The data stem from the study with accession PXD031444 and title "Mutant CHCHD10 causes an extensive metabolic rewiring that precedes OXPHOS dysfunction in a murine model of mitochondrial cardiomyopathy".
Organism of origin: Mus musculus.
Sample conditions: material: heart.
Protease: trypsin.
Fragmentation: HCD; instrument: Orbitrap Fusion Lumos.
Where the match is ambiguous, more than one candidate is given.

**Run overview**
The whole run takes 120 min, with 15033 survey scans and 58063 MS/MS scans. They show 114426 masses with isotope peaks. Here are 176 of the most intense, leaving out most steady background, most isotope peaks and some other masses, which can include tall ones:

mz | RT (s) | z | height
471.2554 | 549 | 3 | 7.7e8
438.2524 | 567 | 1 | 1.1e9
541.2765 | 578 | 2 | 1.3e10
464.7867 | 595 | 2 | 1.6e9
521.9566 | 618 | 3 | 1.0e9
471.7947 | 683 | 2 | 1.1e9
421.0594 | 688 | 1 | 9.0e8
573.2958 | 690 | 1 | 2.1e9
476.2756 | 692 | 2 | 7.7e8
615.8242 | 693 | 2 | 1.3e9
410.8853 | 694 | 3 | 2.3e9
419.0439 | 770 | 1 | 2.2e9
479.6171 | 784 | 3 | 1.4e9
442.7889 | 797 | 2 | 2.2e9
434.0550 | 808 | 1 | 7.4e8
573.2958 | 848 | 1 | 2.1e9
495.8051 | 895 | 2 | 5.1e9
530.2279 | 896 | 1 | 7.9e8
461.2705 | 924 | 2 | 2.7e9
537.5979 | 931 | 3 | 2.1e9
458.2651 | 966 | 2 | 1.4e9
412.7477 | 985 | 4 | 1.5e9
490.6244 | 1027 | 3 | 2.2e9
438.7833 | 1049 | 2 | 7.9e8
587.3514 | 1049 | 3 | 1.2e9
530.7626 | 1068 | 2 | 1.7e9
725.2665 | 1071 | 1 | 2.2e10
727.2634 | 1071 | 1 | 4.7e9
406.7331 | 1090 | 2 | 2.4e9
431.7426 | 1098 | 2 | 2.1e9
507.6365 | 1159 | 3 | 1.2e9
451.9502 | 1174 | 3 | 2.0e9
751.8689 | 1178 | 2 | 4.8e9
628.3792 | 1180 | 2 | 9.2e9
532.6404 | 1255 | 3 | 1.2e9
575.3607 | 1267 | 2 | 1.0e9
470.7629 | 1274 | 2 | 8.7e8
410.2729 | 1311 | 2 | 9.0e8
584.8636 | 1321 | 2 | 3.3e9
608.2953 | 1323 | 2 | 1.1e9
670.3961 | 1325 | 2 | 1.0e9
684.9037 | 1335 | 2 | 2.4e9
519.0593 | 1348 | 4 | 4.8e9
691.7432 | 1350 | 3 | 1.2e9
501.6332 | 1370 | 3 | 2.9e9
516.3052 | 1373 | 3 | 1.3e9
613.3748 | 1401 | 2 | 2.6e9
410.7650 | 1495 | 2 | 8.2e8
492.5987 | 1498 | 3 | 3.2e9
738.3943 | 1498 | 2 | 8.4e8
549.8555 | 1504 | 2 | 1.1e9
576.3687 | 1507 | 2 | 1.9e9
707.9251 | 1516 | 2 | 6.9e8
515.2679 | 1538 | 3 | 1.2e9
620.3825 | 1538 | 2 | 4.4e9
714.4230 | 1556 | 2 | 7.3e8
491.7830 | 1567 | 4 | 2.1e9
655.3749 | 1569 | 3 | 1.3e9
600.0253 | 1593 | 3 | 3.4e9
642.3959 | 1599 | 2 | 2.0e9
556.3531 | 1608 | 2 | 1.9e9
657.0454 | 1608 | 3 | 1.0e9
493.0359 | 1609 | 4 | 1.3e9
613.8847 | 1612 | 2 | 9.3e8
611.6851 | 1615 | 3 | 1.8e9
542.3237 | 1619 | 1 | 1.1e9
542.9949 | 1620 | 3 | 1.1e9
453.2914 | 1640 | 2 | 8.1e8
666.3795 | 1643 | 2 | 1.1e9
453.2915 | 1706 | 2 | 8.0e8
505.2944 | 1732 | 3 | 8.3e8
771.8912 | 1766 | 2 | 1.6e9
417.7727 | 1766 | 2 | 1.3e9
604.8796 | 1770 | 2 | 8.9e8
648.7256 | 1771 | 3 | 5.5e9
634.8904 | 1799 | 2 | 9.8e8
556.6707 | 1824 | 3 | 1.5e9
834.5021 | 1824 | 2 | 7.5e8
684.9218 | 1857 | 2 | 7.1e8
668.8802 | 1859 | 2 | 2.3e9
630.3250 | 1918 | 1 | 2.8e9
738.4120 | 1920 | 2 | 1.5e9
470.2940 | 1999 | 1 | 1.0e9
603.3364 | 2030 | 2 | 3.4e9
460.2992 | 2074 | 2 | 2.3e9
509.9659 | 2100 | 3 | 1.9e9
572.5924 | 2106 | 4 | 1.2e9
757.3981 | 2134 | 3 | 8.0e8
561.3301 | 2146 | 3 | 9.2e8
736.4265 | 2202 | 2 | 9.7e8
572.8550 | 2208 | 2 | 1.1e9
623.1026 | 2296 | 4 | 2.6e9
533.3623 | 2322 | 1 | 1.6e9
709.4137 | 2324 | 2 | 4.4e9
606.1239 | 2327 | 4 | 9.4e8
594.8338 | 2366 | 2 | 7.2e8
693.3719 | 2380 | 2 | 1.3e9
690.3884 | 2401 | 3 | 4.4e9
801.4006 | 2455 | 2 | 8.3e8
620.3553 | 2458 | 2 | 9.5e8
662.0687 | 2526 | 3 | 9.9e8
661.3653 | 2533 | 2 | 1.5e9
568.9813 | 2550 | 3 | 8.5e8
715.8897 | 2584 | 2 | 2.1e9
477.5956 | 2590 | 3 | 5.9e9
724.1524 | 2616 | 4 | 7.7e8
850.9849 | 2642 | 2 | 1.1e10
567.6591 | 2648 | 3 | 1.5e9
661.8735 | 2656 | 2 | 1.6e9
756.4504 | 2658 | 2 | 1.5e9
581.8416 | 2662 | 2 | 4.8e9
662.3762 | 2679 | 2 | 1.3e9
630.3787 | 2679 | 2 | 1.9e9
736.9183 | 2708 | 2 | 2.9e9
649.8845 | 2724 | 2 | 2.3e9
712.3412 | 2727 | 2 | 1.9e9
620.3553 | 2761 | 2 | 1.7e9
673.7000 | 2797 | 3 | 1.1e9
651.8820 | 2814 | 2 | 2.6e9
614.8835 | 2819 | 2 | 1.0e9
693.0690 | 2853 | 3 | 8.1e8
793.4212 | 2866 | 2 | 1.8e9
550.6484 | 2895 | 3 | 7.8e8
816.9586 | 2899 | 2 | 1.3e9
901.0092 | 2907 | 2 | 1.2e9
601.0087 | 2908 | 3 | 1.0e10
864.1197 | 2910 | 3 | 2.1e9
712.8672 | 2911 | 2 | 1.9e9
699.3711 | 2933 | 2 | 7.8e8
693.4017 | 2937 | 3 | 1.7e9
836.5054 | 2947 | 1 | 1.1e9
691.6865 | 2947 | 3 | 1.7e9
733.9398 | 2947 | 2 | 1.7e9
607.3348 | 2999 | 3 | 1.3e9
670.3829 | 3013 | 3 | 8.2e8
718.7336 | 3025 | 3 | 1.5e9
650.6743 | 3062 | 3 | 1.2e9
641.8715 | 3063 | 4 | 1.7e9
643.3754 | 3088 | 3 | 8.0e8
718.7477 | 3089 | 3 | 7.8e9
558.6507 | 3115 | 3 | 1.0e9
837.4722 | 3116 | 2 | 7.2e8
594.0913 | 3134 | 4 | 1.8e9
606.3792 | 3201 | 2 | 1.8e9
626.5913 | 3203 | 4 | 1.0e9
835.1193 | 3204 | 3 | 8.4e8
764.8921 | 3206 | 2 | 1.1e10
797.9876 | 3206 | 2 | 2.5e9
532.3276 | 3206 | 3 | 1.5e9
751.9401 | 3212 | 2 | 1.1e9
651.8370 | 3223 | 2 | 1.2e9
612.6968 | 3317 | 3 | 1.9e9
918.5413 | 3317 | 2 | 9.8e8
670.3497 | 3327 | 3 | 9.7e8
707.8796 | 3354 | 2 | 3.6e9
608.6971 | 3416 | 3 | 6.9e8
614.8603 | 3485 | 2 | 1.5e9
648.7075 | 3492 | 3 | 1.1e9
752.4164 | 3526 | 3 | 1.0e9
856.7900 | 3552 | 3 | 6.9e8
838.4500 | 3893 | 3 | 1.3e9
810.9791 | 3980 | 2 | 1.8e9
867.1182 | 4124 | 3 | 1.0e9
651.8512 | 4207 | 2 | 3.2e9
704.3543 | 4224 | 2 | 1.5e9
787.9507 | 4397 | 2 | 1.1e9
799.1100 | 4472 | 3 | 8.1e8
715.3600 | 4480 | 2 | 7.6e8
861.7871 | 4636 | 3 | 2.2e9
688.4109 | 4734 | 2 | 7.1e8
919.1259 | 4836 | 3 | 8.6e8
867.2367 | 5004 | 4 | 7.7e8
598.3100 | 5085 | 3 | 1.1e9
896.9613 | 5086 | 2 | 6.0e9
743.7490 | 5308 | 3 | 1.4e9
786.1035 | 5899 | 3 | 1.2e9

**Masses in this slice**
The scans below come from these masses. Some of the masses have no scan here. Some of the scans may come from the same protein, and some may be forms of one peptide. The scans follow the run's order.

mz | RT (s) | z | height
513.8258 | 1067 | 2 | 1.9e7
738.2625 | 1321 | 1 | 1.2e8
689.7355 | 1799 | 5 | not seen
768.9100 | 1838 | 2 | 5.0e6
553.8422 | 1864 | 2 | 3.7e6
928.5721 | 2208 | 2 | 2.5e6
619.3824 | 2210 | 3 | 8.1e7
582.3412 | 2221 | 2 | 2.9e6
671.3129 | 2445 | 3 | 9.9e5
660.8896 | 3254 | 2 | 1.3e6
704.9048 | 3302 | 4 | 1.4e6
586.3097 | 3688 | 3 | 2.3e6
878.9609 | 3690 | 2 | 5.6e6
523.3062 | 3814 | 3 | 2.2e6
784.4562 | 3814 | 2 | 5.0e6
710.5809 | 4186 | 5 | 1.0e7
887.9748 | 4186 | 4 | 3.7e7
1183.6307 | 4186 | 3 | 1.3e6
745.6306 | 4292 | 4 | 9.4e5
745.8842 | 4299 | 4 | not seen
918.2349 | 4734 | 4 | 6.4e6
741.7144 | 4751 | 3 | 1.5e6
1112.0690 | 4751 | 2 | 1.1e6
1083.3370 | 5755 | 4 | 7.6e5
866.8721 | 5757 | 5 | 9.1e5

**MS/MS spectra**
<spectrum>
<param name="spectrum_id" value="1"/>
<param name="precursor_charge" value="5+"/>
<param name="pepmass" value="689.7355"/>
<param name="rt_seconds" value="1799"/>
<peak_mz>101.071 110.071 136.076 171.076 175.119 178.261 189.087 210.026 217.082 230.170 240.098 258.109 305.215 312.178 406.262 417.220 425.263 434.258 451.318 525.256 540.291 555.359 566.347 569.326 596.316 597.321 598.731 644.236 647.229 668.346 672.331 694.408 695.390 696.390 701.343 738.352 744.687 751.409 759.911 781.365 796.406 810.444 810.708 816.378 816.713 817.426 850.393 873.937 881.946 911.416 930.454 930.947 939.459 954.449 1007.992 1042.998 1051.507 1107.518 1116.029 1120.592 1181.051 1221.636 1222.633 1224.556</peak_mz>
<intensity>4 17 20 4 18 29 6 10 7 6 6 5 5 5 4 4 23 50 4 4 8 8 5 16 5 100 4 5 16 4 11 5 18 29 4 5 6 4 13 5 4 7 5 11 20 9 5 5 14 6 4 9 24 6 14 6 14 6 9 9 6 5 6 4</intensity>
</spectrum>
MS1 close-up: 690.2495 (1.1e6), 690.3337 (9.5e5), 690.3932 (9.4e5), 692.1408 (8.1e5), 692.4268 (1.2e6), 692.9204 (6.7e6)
Putative IDs:
1. [TMTpro]-EYVNSTSEESHDEDEIRPVQQQDLHR	90%
Source protein: Outer mitochondrial transmembrane helix translocase (Atad1, Q9D5T0)
Assignments: b(2) (597.321) | b(1) (434.258) | b(3) (696.390) | y(15) 2+ (939.459) | y(3) (425.263) | imm(Y) (136.076) | y(20) 3+ M+1 (816.713) | y(1) (175.119) | y(11) 2+ (695.390) | imm(H) (110.071) | a(2) (569.326) | y(14) 2+ (881.946) | y(16) 2+ (1007.992) | y(17) 2+ (1051.507) | y(12) 2+ (759.911) | y(20) 3+ (816.378) | y(16) 3+ (672.331) | y(18) 2+ (1116.029) | y(9) (1120.592) | y(15)-NH3 2+ (930.947) | y(13) 2+ (817.426) | y(4) (540.291) | int(SE) (217.082) | y(18)-NH3 2+ (1107.518) | int(ST) (189.087) | y(17)-NH3 2+ (1042.998) | y(2) (312.178) | tag ion (305.215) | y(17) 3+ (701.343) | y(15)-H2O 2+ (930.454) | int(ST-H2O) (171.076) | a(1) (406.262) | y(5) (668.346) | y(6) (796.406) | imm(Q) (101.071)

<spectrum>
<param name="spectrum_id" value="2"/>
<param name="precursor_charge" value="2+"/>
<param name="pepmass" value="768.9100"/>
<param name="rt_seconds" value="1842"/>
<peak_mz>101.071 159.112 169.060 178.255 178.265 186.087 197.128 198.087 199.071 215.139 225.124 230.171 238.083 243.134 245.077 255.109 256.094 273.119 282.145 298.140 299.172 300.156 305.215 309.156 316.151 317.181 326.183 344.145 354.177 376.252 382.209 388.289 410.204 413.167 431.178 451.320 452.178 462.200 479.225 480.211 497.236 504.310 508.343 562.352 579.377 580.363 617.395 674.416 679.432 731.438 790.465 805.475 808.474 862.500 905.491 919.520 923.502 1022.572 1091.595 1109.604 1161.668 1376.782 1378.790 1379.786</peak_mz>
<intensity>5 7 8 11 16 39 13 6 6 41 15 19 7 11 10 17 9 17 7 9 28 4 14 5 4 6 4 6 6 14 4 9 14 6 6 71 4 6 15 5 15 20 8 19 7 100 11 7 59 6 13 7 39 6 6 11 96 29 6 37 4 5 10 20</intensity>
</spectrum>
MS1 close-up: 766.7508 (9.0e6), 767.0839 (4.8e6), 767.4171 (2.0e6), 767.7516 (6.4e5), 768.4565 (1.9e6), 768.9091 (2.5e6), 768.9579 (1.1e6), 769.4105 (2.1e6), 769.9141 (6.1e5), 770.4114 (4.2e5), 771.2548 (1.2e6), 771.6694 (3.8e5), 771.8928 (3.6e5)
Putative IDs:
1. EIGQSVDEVEK[TMTpro]	99%
Source protein: Spectrin beta chain, non-erythrocytic 1 (Sptbn1, Q62261)
Assignments: y(2) (580.363) | y(5) (923.502) | y(1) (451.320) | y(3) (679.432) | a(2) (215.139) | int(GQ) (186.087) | y(4) (808.474) | y(7) (1109.604) | y(6) (1022.572) | int(IGQ) (299.172) | y(2)-H2O (562.352) | int(GQS) (273.119) | int(GQS-H2O) (255.109) | b(5)-H2O (497.236) | b(2)-H2O (225.124) | tag ion (305.215) | b(4)-H2O (410.204) | y(4)-H2O (790.465) | b(2) (243.134) | int(DE) (245.077) | b(3)-H2O (282.145) | int(VDE) (344.145) | y(7)-H2O (1091.595) | y(5)-H2O (905.491) | int(SVDE) (431.178) | imm(Q) (101.071) | b(3) (300.156)

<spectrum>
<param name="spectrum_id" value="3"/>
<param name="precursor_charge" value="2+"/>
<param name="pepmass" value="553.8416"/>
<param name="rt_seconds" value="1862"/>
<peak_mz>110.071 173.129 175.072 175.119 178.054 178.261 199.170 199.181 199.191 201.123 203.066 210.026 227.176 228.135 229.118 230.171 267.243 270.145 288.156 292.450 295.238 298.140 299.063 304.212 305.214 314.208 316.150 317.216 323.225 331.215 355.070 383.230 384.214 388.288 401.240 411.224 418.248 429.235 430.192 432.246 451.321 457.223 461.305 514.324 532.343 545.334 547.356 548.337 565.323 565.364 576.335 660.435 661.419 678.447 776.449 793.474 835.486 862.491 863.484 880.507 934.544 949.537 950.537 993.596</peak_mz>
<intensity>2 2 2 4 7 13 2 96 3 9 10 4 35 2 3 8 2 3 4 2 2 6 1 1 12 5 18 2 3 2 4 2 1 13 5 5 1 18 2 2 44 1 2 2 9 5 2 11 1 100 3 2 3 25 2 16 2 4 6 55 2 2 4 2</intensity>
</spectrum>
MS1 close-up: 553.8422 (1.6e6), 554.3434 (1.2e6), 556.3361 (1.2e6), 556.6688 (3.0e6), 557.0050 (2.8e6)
Putative IDs:
1. LISDINK[TMTpro]	98%
Source protein: Spectrin beta chain, non-erythrocytic 1 (Sptbn1, Q62261) (or a close relative)
Assignments: y(2) (565.364) | a(2) (199.181) | y(5) (880.507) | y(1) (451.321) | b(2) (227.176) | y(3) (678.447) | b(4) (429.235) | int(ISD) (316.150) | y(4) (793.474) | tag ion (305.214) | y(2)-NH3 (548.337) | int(SD) (203.066) | int(IS) (201.123) | int(ISD-H2O) (298.140) | y(5)-NH3 (863.484) | b(4)-H2O (411.224) | b(3) (314.208) | a(4) (401.240) | y(5)-H2O (862.491) | y(3)-NH3 (661.419) | int(DI) (229.118) | int(IS-CO) (173.129) | y(2)-H2O (547.356) | y(4)-NH3 (776.449) | int(SDIN) (430.192) | int(IN) (228.135) | y(6) (993.596) | int(SD-CO) (175.072) | y(3)-H2O (660.435) | y(5)-NH3 2+ (432.246)

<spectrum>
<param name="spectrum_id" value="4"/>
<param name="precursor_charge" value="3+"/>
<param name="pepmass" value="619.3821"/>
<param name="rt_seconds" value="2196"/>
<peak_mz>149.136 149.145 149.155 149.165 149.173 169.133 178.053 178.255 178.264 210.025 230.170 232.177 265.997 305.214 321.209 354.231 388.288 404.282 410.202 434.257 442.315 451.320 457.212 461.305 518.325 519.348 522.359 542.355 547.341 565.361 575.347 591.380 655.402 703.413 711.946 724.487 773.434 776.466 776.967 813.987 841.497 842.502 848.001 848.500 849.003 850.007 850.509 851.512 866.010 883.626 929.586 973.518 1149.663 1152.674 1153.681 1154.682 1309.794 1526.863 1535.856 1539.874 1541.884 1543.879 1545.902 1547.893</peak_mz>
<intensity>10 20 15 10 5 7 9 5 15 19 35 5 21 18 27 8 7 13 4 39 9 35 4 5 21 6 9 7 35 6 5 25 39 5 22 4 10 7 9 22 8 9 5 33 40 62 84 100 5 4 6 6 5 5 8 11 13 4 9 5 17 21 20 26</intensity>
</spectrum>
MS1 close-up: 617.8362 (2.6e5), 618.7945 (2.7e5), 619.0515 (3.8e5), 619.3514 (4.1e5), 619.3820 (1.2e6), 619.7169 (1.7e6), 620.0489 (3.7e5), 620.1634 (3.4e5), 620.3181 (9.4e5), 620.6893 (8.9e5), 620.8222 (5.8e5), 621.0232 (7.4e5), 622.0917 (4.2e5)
Putative IDs:
1. [TMTpro]-ELPEAEK[TMTpro]K[TMTpro]	98%
Source protein: Transcription factor A, mitochondrial (Tfam, P40630)
Assignments: b(1) (434.257) | y(6) 2+ (655.402) | y(1) (451.320) | b(2) (547.341) | y(7) 2+ (711.946) | tag ion (305.214) | y(6) (1309.794) | b(4) (773.434) | y(2) 2+ (442.315) | y(4) 2+ (542.355) | b(6) (973.518) | a(2) (519.348) | b(7) 2+ (703.413) | y(2) (883.626)

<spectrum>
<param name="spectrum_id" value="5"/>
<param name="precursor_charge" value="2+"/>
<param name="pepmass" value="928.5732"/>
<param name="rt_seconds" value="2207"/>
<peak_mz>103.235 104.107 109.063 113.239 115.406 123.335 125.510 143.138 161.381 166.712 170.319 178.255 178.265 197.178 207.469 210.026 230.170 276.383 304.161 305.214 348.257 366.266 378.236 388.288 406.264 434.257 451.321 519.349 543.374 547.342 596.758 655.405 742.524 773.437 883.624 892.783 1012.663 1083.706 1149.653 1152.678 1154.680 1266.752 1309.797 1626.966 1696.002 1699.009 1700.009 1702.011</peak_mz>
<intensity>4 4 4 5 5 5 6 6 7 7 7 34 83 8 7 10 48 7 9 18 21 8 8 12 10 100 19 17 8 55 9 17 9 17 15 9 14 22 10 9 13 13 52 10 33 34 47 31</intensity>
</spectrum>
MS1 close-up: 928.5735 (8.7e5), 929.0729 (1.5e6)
The same neutral mass as scan 4, in a different charge state and at about the same time. Recurring here: scan 4's b(1), b(2), b(4), y(1), y(2), y(6) and y(6) 2+.
Putative IDs:
1. [TMTpro]-ELPEAEK[TMTpro]K[TMTpro]	99%
Source protein: Transcription factor A, mitochondrial (Tfam, P40630)
Assignments: b(1) (434.257) | b(2) (547.342) | y(6) (1309.797) | y(4) (1083.706) | y(1) (451.321) | tag ion (305.214) | a(2) (519.349) | y(6) 2+ (655.405) | b(4) (773.437) | y(2) (883.624) | y(3) (1012.663) | a(1) (406.264)

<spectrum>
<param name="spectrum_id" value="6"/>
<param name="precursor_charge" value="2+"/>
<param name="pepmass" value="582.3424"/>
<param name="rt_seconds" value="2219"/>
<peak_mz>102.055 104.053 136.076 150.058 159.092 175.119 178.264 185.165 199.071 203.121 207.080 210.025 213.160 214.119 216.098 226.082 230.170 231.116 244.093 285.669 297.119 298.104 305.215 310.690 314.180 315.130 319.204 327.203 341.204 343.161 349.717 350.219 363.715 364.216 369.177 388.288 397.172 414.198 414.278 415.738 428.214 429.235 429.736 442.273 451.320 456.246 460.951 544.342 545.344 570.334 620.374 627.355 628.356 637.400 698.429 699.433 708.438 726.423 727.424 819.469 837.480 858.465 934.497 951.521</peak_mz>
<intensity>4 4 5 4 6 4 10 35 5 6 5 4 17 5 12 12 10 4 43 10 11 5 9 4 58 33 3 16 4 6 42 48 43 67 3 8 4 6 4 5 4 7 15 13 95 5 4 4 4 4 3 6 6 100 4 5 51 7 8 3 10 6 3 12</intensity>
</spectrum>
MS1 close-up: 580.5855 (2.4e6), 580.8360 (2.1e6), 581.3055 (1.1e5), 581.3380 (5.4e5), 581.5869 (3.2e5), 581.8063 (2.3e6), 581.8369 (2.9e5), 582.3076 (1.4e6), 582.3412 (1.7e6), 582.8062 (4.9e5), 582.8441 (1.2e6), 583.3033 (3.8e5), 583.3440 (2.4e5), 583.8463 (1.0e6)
Putative IDs:
1. LVNEAWK[TMTpro]	98%
Source protein: Transcription factor A, mitochondrial (Tfam, P40630)
Assignments: y(2) (637.400) | y(1) (451.320) | y(3) (708.438) | a(2) (185.165) | int(NEA) (315.130) | b(2) (213.160) | b(3) (327.203) | y(5) (951.521) | int(NEA-H2O) (297.119) | y(4) (837.480) | tag ion (305.215) | imm(W) (159.092) | int(VNE) (343.161) | int(VNEA) (414.198) | b(4) (456.246) | imm(E) (102.055) | y(2)-NH3 (620.374) | y(5)-NH3 (934.497) | y(4)-H2O (819.469)

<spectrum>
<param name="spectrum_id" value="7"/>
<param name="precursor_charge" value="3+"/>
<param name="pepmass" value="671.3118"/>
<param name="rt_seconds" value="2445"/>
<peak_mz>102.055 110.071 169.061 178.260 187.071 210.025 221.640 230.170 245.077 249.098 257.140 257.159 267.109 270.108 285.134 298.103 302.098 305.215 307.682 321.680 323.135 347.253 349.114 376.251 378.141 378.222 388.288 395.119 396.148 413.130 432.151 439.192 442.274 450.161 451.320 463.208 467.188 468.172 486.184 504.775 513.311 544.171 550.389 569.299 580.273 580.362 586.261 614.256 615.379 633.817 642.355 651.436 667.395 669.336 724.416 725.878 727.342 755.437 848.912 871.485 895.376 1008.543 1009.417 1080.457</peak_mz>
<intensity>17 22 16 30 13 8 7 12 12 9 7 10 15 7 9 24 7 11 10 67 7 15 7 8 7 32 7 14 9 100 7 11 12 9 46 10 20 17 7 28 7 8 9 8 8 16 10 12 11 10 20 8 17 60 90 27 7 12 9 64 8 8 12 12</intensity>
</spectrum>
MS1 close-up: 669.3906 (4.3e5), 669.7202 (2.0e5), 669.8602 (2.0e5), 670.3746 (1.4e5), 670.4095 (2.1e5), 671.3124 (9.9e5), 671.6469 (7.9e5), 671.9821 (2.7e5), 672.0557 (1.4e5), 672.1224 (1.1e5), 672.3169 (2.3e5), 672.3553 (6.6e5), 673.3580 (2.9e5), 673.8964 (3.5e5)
Putative IDs:
1. EGEDMIAEEHFGSEK[TMTpro]	99%
Source protein: Spectrin beta chain, non-erythrocytic 1 (Sptbn1, Q62261)
Assignments: b(4)-H2O (413.130) | y(4) (724.416) | y(5) (871.485) | y(9) 2+ (669.336) | y(1) (451.320) | y(6) 2+ (504.775) | y(10) 2+ (725.878) | b(3)-H2O (298.103) | imm(H) (110.071) | int(AEEH) (467.188) | a(1) (102.055) | y(3) (667.395) | b(2)-H2O (169.061) | y(2) (580.362) | int(EH) (267.109) | b(2) (187.071) | int(ED) (245.077) | tag ion (305.215) | y(8) 2+ (633.817) | y(12) 2+ (848.912) | int(EEH) (396.148) | int(HF) (285.134) | int(EH-H2O) (249.098) | y(6) (1008.543) | b(5)-H2O (544.171) | y(7) 2+ (569.299) | int(HF-CO) (257.140) | int(GED) (302.098) | int(EEH-H2O) (378.141)

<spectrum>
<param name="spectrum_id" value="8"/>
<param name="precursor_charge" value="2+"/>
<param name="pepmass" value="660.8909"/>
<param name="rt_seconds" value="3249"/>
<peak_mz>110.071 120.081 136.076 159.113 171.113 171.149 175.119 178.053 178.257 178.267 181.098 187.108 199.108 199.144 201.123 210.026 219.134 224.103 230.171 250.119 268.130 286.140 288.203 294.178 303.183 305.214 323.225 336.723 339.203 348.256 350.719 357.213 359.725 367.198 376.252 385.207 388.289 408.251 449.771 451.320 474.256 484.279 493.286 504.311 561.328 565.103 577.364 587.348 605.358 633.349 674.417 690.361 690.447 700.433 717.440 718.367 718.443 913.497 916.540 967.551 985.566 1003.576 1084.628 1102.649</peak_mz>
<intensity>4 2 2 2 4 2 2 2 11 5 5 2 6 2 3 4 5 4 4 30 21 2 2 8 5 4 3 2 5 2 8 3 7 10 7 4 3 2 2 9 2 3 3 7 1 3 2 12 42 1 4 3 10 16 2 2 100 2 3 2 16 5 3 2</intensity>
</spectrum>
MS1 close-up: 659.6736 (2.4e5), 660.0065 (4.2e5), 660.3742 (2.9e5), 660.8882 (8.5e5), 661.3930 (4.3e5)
Putative IDs:
1. [TMTpro]-AQTLPTSVVT	99%
Source protein: Spectrin beta chain, non-erythrocytic 1 (Sptbn1, Q62261)
Assignments: b(4) (718.443) | b(3) (605.358) | int(PTS-H2O) (268.130) | b(4)-H2O (700.433) | b(7)-H2O (985.566) | b(3)-H2O (587.348) | a(4) (690.447) | b(1) (376.252) | b(2) (504.311) | int(PT) (199.108) | y(2) (219.134) | int(PT-H2O) (181.098) | b(7) (1003.576) | int(PTSV) (385.207) | tag ion (305.214) | int(PT-CO) (171.113) | y(2)-H2O (201.123) | b(6) (916.540) | b(8)-H2O (1084.628) | int(PTSVV) (484.279) | int(SV) (187.108) | a(1) (348.256) | int(PTS) (286.140) | int(VV-CO) (171.149) | int(VV) (199.144) | a(3) (577.364) | int(SV-CO) (159.113) | b(8) (1102.649)

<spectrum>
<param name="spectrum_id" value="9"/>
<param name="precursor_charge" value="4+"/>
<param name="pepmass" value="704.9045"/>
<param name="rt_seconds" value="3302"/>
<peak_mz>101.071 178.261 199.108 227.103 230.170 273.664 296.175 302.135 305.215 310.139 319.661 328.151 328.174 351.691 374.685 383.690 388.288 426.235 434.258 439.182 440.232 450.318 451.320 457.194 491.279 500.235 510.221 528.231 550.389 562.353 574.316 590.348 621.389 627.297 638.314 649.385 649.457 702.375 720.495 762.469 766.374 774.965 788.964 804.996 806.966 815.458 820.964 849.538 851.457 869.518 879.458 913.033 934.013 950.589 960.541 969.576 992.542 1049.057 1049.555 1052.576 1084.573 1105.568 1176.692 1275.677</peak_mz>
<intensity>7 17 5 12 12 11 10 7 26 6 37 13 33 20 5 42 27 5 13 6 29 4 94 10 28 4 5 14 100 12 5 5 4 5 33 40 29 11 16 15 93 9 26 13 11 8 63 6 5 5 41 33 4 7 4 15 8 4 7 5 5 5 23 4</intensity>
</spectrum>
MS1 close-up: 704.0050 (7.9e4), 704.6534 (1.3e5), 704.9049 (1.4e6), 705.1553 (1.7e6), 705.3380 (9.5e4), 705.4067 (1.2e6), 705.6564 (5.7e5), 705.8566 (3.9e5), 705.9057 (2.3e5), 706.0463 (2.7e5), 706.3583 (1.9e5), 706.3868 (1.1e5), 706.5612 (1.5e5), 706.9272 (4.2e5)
Putative IDs:
1. [TMTpro]-EGM[Oxidation]QLISEK[TMTpro]PETEAVVK[TMTpro]	99%
Source protein: Spectrin beta chain, non-erythrocytic 1 (Sptbn1, Q62261)
Assignments: y(2) (550.389) | y(1) (451.320) | b(4) (766.374) | b(9) 2+ (820.964) | b(5) (879.458) | int(SEK[TMTpro]) (649.385) | b(3) (638.314) | y(11) 2+ (913.033) | y(3) (649.457) | b(2) (491.279) | tag ion (305.215) | y(8) (1176.692) | y(4) (720.495) | y(12) 2+ (969.576) | int(ISEK[TMTpro]) (762.469) | int(PETEA) (528.231) | int(PET) (328.151) | y(9) 2+ (804.996) | b(1) (434.258) | int(EK[TMTpro]) (562.353) | int(PE) (227.103) | b(4)-CH4SO (702.375) | int(PETE) (457.194) | b(5)-CH4SO (815.458) | b(6) (992.542) | int(TEA) (302.135) | y(6) (950.589) | imm(Q) (101.071) | b(13) 2+ M+1 (1049.555) | y(5) (849.538) | int(PET-H2O) (310.139) | b(14) 2+ (1084.573) | int(PETEAV) (627.297) | int(PE-CO) (199.108) | b(3)-CH4SO (574.316) | y(10) 2+ (869.518) | b(13) 2+ (1049.057) | b(11) 2+ (934.013)

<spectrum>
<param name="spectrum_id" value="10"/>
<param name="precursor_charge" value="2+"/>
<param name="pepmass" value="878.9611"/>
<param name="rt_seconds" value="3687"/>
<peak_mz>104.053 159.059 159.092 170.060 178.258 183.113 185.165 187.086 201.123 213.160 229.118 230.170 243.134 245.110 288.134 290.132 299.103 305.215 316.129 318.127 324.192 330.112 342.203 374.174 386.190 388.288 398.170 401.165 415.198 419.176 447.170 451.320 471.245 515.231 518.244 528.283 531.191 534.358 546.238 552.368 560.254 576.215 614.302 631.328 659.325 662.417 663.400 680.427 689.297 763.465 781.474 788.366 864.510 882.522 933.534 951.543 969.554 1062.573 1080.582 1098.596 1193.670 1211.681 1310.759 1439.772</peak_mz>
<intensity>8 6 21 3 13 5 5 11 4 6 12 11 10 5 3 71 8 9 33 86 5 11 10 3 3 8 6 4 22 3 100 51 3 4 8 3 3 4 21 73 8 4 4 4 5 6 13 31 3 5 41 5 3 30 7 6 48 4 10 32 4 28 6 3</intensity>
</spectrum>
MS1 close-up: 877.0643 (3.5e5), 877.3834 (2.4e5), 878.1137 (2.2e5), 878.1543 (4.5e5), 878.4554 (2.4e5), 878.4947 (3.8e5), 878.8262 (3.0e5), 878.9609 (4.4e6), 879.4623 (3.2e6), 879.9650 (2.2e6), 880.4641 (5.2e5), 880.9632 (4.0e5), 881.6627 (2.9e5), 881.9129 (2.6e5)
Putative IDs:
1. MWEVLESTTQTK[TMTpro]	99%
Source protein: Spectrin beta chain, non-erythrocytic 1 (Sptbn1, Q62261)
Assignments: b(3) (447.170) | b(2) (318.127) | y(2) (552.368) | a(2) (290.132) | y(1) (451.320) | y(6) (969.554) | y(4) (781.474) | int(WE) (316.129) | y(7) (1098.596) | y(3) (680.427) | y(5) (882.522) | y(8) (1211.681) | int(WEV) (415.198) | imm(W) (159.092) | b(4) (546.238) | y(3)-NH3 (663.400) | int(EV) (229.118) | y(7)-H2O (1080.582) | int(LE) (243.134) | int(EVL) (342.203) | tag ion (305.215) | a(4) (518.244) | imm(M) (104.053) | int(VL) (213.160) | y(9) (1310.759) | y(6)-H2O (951.543) | y(3)-H2O (662.417) | b(5) (659.325) | y(4)-H2O (763.465) | int(EVL-H2O) (324.192) | int(VL-CO) (185.165) | b(6) (788.366) | y(2)-H2O (534.358) | a(5) (631.328) | int(EV-CO) (201.123) | y(8)-H2O (1193.670) | a(3) (419.176) | y(5)-H2O (864.510) | int(WE-CO) (288.134) | int(WEVL) (528.283) | int(EVLE) (471.245)

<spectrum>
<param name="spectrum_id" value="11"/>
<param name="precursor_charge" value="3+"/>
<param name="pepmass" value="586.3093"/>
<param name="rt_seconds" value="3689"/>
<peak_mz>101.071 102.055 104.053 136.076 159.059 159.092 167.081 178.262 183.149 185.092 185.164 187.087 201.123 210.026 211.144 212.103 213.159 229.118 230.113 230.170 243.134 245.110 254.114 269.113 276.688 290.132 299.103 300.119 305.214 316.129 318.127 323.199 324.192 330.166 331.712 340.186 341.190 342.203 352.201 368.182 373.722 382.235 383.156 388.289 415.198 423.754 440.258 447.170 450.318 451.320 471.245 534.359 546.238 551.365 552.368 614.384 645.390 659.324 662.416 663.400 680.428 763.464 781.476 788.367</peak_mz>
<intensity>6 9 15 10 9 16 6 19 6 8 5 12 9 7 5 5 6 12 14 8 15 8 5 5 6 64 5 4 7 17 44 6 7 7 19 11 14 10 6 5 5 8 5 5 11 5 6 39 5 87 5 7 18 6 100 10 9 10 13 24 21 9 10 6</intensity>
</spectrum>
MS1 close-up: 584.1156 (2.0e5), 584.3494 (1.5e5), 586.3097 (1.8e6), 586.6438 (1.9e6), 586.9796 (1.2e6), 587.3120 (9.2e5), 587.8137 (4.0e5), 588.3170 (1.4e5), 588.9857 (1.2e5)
The same neutral mass as scan 10, in a different charge state and at about the same time. Recurring here: that scan's b(3), b(4), b(5), b(6), y(1), y(2), y(3) and y(4).
Putative IDs:
1. MWEVLESTTQTK[TMTpro]	99%
Source protein: Spectrin beta chain, non-erythrocytic 1 (Sptbn1, Q62261)
Assignments: y(2) (552.368) | y(1) (451.320) | a(2) (290.132) | b(2) (318.127) | b(3) (447.170) | y(3)-NH3 (663.400) | y(3) (680.428) | y(3)-H2O 2+ (331.712) | b(4) (546.238) | int(WE) (316.129) | imm(W) (159.092) | int(LE) (243.134) | imm(M) (104.053) | int(TQ) (230.113) | y(3)-H2O (662.416) | int(EV) (229.118) | int(WEV) (415.198) | int(EVL) (342.203) | b(5) (659.324) | y(4) (781.476) | imm(E) (102.055) | y(4)-H2O (763.464) | int(EV-CO) (201.123) | y(4)-H2O 2+ (382.235) | y(2)-H2O (534.359) | int(EVL-H2O) (324.192) | int(LES) (330.166) | tag ion (305.214) | int(VL) (213.159) | imm(Q) (101.071) | y(2) 2+ (276.688) | b(6) (788.367) | int(VL-CO) (185.164) | int(EVLE) (471.245) | int(TQ-H2O) (212.103) | b(2)-H2O (300.119)

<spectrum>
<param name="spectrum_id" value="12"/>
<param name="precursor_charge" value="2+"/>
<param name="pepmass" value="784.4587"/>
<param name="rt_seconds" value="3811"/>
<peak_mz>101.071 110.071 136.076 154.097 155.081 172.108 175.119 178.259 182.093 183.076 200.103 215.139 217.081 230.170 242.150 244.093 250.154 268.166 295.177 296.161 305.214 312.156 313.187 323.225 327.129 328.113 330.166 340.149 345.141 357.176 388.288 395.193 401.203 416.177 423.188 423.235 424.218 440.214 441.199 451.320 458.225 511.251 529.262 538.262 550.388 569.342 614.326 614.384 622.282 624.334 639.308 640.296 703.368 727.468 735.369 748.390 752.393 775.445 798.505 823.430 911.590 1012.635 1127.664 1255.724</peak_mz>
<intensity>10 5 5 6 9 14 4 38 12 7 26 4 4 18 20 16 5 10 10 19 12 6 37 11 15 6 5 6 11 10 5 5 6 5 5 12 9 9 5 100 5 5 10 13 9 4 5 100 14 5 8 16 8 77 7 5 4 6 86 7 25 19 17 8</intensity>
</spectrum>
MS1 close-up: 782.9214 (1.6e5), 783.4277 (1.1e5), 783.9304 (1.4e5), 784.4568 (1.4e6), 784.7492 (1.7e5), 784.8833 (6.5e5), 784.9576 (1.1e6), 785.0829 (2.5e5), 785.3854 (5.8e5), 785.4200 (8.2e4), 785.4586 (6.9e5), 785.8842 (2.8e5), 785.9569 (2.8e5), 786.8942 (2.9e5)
Putative IDs:
1. QALQDTLALYK[TMTpro]	99%
Source protein: Spectrin beta chain, non-erythrocytic 1 (Sptbn1, Q62261)
Assignments: y(2) (614.384) | y(1) (451.320) | y(4) (798.505) | y(3) (727.468) | b(3) (313.187) | b(2) (200.103) | y(5) (911.590) | int(LQ) (242.150) | b(3)-NH3 (296.161) | y(6) (1012.635) | y(7) (1127.664) | int(QD) (244.093) | b(6)-NH3 (640.296) | int(QDT-H2O) (327.129) | a(2) (172.108) | b(5)-H2O (538.262) | b(4)-H2O (423.235) | b(2)-H2O (182.093) | tag ion (305.214) | int(QDT) (345.141) | int(LQD) (357.176) | a(1) (101.071) | b(3)-H2O (295.177) | b(4)-NH3 (424.218) | b(6)-H2O (639.308) | y(8) (1255.724) | b(8)-H2O (823.430) | b(2)-NH3 (183.076) | parent-H2O 2+ (775.445) | int(DTL-H2O) (312.156) | int(DTLA) (401.203) | imm(Y) (136.076) | int(DTL) (330.166) | int(LQDT) (458.225) | b(7)-H2O (752.393) | int(TL) (215.139) | int(DT) (217.081)

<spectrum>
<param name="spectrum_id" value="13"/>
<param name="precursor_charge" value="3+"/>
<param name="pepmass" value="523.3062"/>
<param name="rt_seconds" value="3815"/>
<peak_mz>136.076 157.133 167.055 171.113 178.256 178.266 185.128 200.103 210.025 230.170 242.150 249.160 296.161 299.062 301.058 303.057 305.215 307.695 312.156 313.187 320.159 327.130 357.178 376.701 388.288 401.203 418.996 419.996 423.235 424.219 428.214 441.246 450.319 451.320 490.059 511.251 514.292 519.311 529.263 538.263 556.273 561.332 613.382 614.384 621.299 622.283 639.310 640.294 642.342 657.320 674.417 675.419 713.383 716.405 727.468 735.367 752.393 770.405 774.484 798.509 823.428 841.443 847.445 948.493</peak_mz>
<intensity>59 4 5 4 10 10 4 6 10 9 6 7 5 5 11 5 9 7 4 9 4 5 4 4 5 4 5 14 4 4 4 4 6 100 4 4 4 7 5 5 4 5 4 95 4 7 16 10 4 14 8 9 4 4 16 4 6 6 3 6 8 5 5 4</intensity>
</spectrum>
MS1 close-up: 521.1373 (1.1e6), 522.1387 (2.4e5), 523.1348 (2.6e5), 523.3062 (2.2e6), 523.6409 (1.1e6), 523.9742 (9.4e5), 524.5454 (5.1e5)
Same neutral mass as scan 12, in a different charge state and at about the same time. Recurring here: that scan's b(2), b(3), y(1), y(2), y(3) and y(4).
Putative IDs:
1. QALQDTLALYK[TMTpro]	99%
Source protein: Spectrin beta chain, non-erythrocytic 1 (Sptbn1, Q62261)
Assignments: y(1) (451.320) | y(2) (614.384) | imm(Y) (136.076) | b(6)-H2O (639.310) | y(3) (727.468) | b(6) (657.320) | b(6)-NH3 (640.294) | b(3) (313.187) | tag ion (305.215) | b(8)-H2O (823.428) | y(2) 2+ (307.695) | b(7) (770.405) | b(7)-H2O (752.393) | y(4) (798.509) | b(2) (200.103) | int(LQ) (242.150) | b(5)-H2O (538.263) | b(8) (841.443) | b(3)-NH3 (296.161) | b(4)-NH3 (424.219) | b(5) (556.273) | int(AL) (185.128) | int(AL-CO) (157.133) | int(ALQD) (428.214) | b(4)-H2O (423.235) | int(LQD) (357.178) | int(DTLA) (401.203) | b(4) (441.246)

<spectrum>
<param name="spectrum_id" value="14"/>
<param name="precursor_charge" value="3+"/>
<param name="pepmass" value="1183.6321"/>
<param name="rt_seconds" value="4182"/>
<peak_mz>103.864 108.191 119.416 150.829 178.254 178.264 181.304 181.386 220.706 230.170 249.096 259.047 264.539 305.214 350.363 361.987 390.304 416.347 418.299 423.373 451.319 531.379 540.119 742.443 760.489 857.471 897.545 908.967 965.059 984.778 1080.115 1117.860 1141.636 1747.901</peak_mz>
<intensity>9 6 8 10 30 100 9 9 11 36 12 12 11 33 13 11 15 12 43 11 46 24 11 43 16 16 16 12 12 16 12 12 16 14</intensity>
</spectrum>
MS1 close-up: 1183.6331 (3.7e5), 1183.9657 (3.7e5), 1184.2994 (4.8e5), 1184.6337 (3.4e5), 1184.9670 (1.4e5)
Putative IDs:
1. [TMTpro]-LLTQHENIK[TMTpro]NEIDNYEEDYQK[TMTpro]	90%
Source protein: Spectrin beta chain, non-erythrocytic 1 (Sptbn1, Q62261)
Assignments: y(1) (451.319) | b(1) (418.299) | y(3) (742.443) | tag ion (305.214) | b(2) (531.379) | b(4) (760.489) | b(5) (897.545) | y(4) (857.471) | a(1) (390.304) | b(11) 2+ (965.059)

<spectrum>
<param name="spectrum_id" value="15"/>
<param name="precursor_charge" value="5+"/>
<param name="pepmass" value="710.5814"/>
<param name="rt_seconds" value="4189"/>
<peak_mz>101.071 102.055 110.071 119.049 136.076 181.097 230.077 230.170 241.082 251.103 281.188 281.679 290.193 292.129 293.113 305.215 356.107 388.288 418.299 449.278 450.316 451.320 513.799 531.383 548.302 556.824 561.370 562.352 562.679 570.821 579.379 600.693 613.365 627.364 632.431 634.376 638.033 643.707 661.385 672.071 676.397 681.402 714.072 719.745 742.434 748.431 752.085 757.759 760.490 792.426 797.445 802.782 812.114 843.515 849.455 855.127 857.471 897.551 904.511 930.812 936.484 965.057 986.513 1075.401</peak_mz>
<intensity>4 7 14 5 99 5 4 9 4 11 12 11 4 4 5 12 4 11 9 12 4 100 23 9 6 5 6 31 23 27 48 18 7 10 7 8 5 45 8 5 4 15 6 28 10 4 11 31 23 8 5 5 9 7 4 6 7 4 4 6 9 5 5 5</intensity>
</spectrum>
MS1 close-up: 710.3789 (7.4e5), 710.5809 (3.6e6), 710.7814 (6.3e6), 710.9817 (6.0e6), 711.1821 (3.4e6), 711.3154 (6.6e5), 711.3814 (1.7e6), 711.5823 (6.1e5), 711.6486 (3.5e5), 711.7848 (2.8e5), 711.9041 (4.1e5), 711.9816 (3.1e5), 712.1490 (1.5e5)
The same neutral mass as scan 14, in a different charge state and at about the same time. The peaks in common include scan 14's b(1), b(2), b(4), b(5), b(11) 2+, y(1) and y(4).
Putative IDs:
1. [TMTpro]-LLTQHENIK[TMTpro]NEIDNYEEDYQK[TMTpro]	99%
Source protein: Spectrin beta chain, non-erythrocytic 1 (Sptbn1, Q62261)
Assignments: y(1) (451.320) | imm(Y) (136.076) | y(2) (579.379) | b(11) 3+ (643.707) | y(2)-NH3 (562.352) | b(14) 3+ (757.759) | b(13) 3+ (719.745) | b(7) 2+ (570.821) | b(6) 2+ (513.799) | b(9) 3+ (562.679) | b(4) (760.490) | b(10) 3+ (600.693) | b(12) 3+ (681.402) | imm(H) (110.071) | tag ion (305.215) | b(5) 2+ (449.278) | y(2)-NH3 2+ (281.679) | b(8) 2+ (627.364) | b(1) (418.299) | b(18) 3+ (936.484) | b(15) 3+ (812.114) | b(2) (531.383) | b(9) 2+ (843.515) | b(3) (632.431) | y(4) (857.471) | imm(E) (102.055) | y(2)-H2O (561.370) | b(16) 3+ (855.127) | y(5) (986.513) | int(YE) (293.113) | b(11) 2+ (965.057) | int(YQ) (292.129) | imm(Q) (101.071) | int(DN) (230.077) | y(2) 2+ (290.193) | int(K[TMTpro]NE) (676.397) | b(5) (897.551)

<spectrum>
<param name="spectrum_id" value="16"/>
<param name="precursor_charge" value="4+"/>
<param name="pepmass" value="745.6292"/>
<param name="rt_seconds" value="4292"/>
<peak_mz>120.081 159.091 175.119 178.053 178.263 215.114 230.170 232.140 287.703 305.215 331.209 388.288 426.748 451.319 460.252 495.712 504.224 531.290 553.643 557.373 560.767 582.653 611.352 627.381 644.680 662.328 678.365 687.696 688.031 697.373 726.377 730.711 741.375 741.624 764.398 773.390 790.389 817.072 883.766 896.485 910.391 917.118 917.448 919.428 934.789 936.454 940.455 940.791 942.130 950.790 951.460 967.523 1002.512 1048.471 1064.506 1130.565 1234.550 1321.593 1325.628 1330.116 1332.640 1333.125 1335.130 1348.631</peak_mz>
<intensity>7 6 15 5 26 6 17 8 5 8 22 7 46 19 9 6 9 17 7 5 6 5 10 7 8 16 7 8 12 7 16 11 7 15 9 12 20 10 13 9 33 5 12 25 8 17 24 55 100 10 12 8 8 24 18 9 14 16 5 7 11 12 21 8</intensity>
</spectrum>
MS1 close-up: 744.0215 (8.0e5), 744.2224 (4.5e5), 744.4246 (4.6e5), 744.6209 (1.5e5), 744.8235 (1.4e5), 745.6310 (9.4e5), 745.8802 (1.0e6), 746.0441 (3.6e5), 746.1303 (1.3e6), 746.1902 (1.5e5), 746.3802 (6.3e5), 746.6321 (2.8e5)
Putative IDs:
1. [TMTpro]-IRYDNEMK[TMTpro]SWEEQMAEVGR	99%
Source protein: Transcription factor A, mitochondrial (Tfam, P40630)
Assignments: b(4) 2+ (426.748) | y(8) (919.428) | y(9) (1048.471) | y(3) (331.209) | y(7) (790.389) | y(15) 2+ (1064.506) | y(5) (531.290) | y(11) (1321.593) | y(6) (662.328) | parent-NH3 4+ M+1 (741.624) | y(1) (175.119) | y(10) (1234.550) | b(16) 3+ (883.766) | b(13) 3+ (773.390) | b(11) 3+ M+1 (688.031) | b(12) 3+ (730.711) | b(14) 3+ (817.072) | y(4) (460.252) | b(11) 3+ (687.696) | y(2) (232.140) | tag ion (305.215) | b(10) 3+ (644.680) | b(8) 3+ (553.643) | parent-NH3 4+ (741.375) | imm(W) (159.091) | y(2)-NH3 (215.114) | b(9) 3+ (582.653) | b(2) 2+ (287.703) | b(2)-NH3 (557.373)

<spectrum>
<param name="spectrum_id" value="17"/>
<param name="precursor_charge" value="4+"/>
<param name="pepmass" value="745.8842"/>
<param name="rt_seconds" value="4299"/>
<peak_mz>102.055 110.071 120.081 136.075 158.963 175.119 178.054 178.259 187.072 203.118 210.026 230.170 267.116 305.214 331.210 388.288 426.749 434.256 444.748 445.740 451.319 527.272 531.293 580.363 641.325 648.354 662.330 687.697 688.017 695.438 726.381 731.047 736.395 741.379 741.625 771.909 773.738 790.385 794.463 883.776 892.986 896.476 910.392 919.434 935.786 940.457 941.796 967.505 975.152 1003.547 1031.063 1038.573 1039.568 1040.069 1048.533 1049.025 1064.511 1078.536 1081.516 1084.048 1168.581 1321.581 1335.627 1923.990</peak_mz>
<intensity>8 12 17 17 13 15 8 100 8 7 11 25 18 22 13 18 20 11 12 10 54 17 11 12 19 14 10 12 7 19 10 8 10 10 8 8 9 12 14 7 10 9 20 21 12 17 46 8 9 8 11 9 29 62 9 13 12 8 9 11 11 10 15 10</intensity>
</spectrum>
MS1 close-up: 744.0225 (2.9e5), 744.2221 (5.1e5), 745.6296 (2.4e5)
Putative IDs:
1. [TMTpro]-IRYDNEMK[TMTpro]SWEEQMAEVGR as its M+1 isotope	90%
Source protein: Transcription factor A, mitochondrial (Tfam, P40630)
Assignments: tag ion (305.214) | y(8) (919.434) | b(4) 2+ (426.749) | imm(Y) (136.075) | y(1) (175.119) | y(3) (331.210) | y(15) 2+ (1064.511) | b(11) 3+ (687.697) | b(18) 3+ (935.786) | y(7) (790.385) | y(5) (531.293) | y(6) (662.330) | parent-NH3 4+ (741.379) | y(11) (1321.581) | parent-NH3 4+ M+1 (741.625) | b(6)-NH3 (1078.536) | imm(E) (102.055) | b(16) 3+ (883.776)

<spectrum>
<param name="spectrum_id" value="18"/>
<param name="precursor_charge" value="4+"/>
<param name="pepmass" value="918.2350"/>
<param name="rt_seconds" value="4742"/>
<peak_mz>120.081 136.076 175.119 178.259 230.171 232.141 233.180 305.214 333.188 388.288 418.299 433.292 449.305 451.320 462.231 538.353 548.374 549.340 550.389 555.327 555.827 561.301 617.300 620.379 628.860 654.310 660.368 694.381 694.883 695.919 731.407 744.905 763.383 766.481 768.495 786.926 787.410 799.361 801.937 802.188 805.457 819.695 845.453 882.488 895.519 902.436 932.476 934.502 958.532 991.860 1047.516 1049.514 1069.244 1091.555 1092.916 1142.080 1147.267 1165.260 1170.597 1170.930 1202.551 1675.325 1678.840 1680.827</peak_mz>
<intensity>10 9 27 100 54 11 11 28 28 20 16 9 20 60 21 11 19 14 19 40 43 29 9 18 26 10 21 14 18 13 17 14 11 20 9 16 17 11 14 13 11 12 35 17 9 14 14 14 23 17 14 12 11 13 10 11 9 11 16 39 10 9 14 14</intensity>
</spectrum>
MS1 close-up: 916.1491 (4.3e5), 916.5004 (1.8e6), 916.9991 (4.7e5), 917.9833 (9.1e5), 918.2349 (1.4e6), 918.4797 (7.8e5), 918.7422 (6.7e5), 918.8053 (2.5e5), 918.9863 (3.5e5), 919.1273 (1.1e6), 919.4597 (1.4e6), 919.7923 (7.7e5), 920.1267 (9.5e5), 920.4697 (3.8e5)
Putative IDs:
1. [TMTpro]-K[TMTpro]QEDFMTTMDAN[Deamidated]EEK[TMTpro]INAVVETGR	45%
2. [TMTpro]-K[TMTpro]QEDFMTTMDANEEK[TMTpro]INAVVETGR as its M+1 isotope	35%
3. something else	20%
Source protein: Spectrin beta chain, non-erythrocytic 1 (Sptbn1, Q62261)
Assignments, taking the likeliest candidate: b(4) 2+ M+1 (555.827) | b(4) 2+ (555.327) | y(8) (845.453) | y(5) (561.301) | y(3) (333.188) | tag ion (305.214) | y(1) (175.119) | b(5) 2+ (628.860) | y(9) (958.532) | y(4) (462.231) | y(6) (660.368) | b(6) 2+ M+1 (694.883) | y(7) (731.407) | b(6) 2+ (694.381) | b(7) 2+ (744.905) | y(10) 2+ (695.919) | y(17) 2+ (1091.555) | y(2) (232.141) | y(18) 2+ (1142.080) | imm(F) (120.081) | b(2) 2+ (433.292)

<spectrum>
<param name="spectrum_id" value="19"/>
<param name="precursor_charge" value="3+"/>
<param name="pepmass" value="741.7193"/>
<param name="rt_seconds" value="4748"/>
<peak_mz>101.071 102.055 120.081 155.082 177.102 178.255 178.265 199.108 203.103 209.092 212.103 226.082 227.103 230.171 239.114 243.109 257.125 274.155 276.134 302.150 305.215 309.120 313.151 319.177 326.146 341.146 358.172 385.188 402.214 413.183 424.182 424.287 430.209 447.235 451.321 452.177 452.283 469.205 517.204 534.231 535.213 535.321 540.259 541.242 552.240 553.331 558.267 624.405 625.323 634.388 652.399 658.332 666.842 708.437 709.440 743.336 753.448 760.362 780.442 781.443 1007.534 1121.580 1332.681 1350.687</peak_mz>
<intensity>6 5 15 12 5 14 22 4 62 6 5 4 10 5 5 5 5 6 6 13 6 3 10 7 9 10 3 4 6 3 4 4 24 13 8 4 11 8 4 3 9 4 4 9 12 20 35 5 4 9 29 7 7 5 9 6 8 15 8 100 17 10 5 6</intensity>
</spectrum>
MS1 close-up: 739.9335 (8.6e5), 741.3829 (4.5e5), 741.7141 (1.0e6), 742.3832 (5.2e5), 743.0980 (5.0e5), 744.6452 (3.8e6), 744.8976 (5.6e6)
Putative IDs:
1. [TMTpro]-FTVEPENQTIPGFQQPS	90%
Source protein: Steroid receptor RNA activator 1 (Sra1, Q80VJ2)
Assignments: b(4) (781.443) | y(2) (203.103) | int(PGFQQ) (558.267) | b(3) (652.399) | int(PGFQ) (430.209) | b(2) (553.331) | b(6) (1007.534) | y(7) (760.362) | imm(F) (120.081) | int(PGF) (302.150) | int(PG) (155.082) | b(1) (452.283) | y(3)-H2O (313.151) | int(EP) (227.103) | int(PEN) (341.146) | b(7) (1121.580) | b(3)-H2O (634.388) | a(4) (753.448) | int(PENQ) (469.205) | int(FQ) (276.134) | b(9) (1350.687) | imm(Q) (101.071) | tag ion (305.215) | int(EP-H2O) (209.092) | y(7)-NH3 (743.336) | int(QQ) (257.125) | int(NQ) (243.109) | a(3) (624.405) | imm(E) (102.055) | b(9)-H2O (1332.681) | b(2)-H2O (535.321) | int(EP-CO) (199.108) | a(1) (424.287)

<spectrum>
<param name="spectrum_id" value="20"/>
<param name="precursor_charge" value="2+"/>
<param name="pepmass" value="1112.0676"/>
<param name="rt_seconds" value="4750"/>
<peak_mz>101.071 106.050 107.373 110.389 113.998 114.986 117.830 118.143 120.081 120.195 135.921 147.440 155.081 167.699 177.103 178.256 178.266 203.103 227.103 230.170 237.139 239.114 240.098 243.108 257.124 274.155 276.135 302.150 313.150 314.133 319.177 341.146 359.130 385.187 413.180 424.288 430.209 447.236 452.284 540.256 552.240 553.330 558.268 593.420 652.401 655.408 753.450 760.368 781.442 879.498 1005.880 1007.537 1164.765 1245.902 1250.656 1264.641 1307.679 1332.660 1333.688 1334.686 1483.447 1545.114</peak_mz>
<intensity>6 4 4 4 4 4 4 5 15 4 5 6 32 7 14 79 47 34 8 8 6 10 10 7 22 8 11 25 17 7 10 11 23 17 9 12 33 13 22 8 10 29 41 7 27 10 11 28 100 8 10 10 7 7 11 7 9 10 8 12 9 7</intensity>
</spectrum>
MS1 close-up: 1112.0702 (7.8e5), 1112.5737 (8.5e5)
Same neutral mass as scan 19, in a different charge state and at about the same time. The peaks in common include that scan's b(1), b(2), b(3), b(4), b(6), y(2) and y(7).
Putative IDs:
1. [TMTpro]-FTVEPENQTIPGFQQPS	99%
Source protein: Steroid receptor RNA activator 1 (Sra1, Q80VJ2)
Assignments: b(4) (781.442) | int(PGFQQ) (558.268) | y(2) (203.103) | int(PGFQ) (430.209) | b(2) (553.330) | y(7) (760.368) | b(3) (652.401) | int(PGF) (302.150) | b(1) (452.284) | y(3)-H2O (313.150) | imm(F) (120.081) | a(1) (424.288) | int(PEN) (341.146) | a(4) (753.450) | b(6) (1007.537) | y(3)-NH3 (314.133) | imm(Q) (101.071) | y(1) (106.050)

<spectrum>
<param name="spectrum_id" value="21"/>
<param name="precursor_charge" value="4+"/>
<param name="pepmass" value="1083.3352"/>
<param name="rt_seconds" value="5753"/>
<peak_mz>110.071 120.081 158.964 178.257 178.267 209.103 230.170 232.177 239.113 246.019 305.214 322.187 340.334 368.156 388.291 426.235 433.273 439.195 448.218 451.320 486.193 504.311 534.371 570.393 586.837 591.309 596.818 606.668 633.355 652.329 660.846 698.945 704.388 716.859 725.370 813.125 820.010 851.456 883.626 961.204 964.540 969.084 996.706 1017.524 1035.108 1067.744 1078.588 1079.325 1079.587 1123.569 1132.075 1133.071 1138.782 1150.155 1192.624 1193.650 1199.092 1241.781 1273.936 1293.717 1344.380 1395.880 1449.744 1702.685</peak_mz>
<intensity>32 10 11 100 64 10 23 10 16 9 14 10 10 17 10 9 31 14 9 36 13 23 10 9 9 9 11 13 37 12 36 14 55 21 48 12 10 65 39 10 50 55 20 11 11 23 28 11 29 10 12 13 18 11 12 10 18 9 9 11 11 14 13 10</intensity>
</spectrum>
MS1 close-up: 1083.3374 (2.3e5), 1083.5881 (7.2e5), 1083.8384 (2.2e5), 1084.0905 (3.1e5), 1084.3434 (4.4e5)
Putative IDs:
1. [TMTpro]-QAEAFLNNQEYVLAHTEMPTTLEGAEAAIK[TMTpro]K[TMTpro]	99%
Source protein: Spectrin beta chain, non-erythrocytic 1 (Sptbn1, Q62261)
Assignments: b(5) (851.456) | b(4) (704.388) | y(13) 2+ (969.084) | b(6) (964.540) | y(2) (883.626) | b(3) (633.355) | y(1) (451.320) | imm(H) (110.071) | b(1) (433.273) | b(7) M+1 (1079.587) | b(7) (1078.588) | y(4) (1067.744) | b(2) (504.311) | y(3) (996.706) | y(5) (1138.782) | int(HTE) (368.156) | int(HT) (239.113) | int(AHTE) (439.195) | y(8) (1395.880) | tag ion (305.214) | b(10) (1449.744) | int(NNQE) (486.193) | b(17) 2+ (1132.075) | b(8) (1192.624) | int(LAH) (322.187) | b(17)-NH3 2+ (1123.569) | y(4) 2+ (534.371) | y(21) 3+ (961.204) | imm(F) (120.081) | int(AH) (209.103)

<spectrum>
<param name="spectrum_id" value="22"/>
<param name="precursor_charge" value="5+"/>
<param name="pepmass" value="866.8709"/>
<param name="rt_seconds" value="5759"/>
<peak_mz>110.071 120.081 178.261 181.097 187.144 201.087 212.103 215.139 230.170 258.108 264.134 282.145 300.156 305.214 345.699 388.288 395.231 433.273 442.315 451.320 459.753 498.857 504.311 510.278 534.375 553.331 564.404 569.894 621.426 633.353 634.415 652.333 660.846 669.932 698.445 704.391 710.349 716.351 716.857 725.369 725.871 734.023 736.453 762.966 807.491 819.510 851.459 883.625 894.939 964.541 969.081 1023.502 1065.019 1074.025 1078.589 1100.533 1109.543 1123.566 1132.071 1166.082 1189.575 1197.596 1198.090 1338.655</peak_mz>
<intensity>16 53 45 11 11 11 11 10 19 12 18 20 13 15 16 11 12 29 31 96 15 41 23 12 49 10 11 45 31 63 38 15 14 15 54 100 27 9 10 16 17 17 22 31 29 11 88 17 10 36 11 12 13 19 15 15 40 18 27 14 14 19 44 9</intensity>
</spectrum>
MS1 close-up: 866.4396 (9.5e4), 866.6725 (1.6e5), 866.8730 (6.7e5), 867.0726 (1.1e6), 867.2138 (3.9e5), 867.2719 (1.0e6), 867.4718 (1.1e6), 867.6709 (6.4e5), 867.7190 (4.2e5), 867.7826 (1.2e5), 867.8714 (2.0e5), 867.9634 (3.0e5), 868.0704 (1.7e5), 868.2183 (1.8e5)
Same neutral mass as scan 21, at another charge and at about the same time. The peaks in common include that scan's b(5), b(6), b(7), b(17) 2+, y(1), y(2), y(4) 2+ and y(13) 2+.
Putative IDs:
1. [TMTpro]-QAEAFLNNQEYVLAHTEMPTTLEGAEAAIK[TMTpro]K[TMTpro]	99%
Source protein: Spectrin beta chain, non-erythrocytic 1 (Sptbn1, Q62261)
Assignments: b(4) (704.391) | y(1) (451.320) | b(5) (851.459) | b(3) (633.353) | y(8) 2+ (698.445) | imm(F) (120.081) | y(4) 2+ (534.375) | y(5) 2+ (569.894) | b(18) 2+ M+1 (1198.090) | y(3) 2+ (498.857) | y(6) 2+ (634.415) | b(6) (964.541) | y(2) 2+ (442.315) | y(9) 2+ (762.966) | b(1) (433.273) | b(17) 2+ (1132.071) | b(2) (504.311) | int(PTT-H2O) (282.145) | b(18) 2+ (1197.596) | b(17)-NH3 2+ (1123.566) | y(2) (883.625) | imm(H) (110.071) | tag ion (305.214) | b(7) (1078.589) | y(7) 2+ (669.932) | int(PTT) (300.156) | int(QE) (258.108) | y(13) 2+ (969.081) | int(TL-CO) (187.144) | int(AE) (201.087) | y(10) 2+ (819.510) | int(TL) (215.139) | b(21)-NH3 2+ (1338.655)

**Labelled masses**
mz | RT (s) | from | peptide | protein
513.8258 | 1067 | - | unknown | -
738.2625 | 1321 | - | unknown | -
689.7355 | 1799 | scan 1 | [TMTpro]-EYVNSTSEESHDEDEIRPVQQQDLHR | Atad1
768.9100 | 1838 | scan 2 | EIGQSVDEVEK[TMTpro] | Sptbn1
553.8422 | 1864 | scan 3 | LISDINK[TMTpro] | Sptbn1 (or a close relative)
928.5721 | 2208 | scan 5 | [TMTpro]-ELPEAEK[TMTpro]K[TMTpro] | Tfam
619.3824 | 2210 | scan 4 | [TMTpro]-ELPEAEK[TMTpro]K[TMTpro] | Tfam
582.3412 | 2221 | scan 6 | LVNEAWK[TMTpro] | Tfam
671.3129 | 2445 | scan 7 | EGEDMIAEEHFGSEK[TMTpro] | Sptbn1
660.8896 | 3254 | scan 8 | [TMTpro]-AQTLPTSVVT | Sptbn1
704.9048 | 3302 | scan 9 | [TMTpro]-EGM[Oxidation]QLISEK[TMTpro]PETEAVVK[TMTpro] | Sptbn1
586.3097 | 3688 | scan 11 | MWEVLESTTQTK[TMTpro] | Sptbn1
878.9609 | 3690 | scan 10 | MWEVLESTTQTK[TMTpro] | Sptbn1
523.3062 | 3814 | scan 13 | QALQDTLALYK[TMTpro] | Sptbn1
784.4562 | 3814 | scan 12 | QALQDTLALYK[TMTpro] | Sptbn1
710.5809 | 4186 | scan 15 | [TMTpro]-LLTQHENIK[TMTpro]NEIDNYEEDYQK[TMTpro] | Sptbn1
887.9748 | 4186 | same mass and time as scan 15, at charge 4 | [TMTpro]-LLTQHENIK[TMTpro]NEIDNYEEDYQK[TMTpro] | Sptbn1
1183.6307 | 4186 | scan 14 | [TMTpro]-LLTQHENIK[TMTpro]NEIDNYEEDYQK[TMTpro] | Sptbn1
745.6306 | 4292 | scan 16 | [TMTpro]-IRYDNEMK[TMTpro]SWEEQMAEVGR | Tfam
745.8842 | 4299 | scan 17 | [TMTpro]-IRYDNEMK[TMTpro]SWEEQMAEVGR as its M+1 isotope | Tfam
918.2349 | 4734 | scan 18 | [TMTpro]-K[TMTpro]QEDFMTTMDAN[Deamidated]EEK[TMTpro]INAVVETGR (uncertain) | Sptbn1
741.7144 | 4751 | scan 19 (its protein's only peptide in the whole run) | [TMTpro]-FTVEPENQTIPGFQQPS | Sra1 (rests on one peptide)
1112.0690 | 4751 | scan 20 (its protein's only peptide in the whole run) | [TMTpro]-FTVEPENQTIPGFQQPS | Sra1 (rests on one peptide)
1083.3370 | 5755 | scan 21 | [TMTpro]-QAEAFLNNQEYVLAHTEMPTTLEGAEAAIK[TMTpro]K[TMTpro] | Sptbn1
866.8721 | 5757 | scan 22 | [TMTpro]-QAEAFLNNQEYVLAHTEMPTTLEGAEAAIK[TMTpro]K[TMTpro] | Sptbn1

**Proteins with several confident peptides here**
- Scans 2, 3, 7, 8, 9, 10, 11, 12, 13, 14, 15, 18, 21 and 22: 10 peptides of Spectrin beta chain, non-erythrocytic 1 (Sptbn1, Q62261). These scans cover residues 388-394, 700-714, 843-853, 1100-1120, 1180-1233, 1336-1352, 1361-1372, 2044-2054 and 2325-2334 of its 2363 residues. 1 of the peptides could also come from a close relative.
- Scans 4, 5, 6, 16 and 17: 3 peptides of Transcription factor A, mitochondrial (Tfam, P40630). These scans cover residues 89-96, 183-189 and 208-226 of its 243 residues.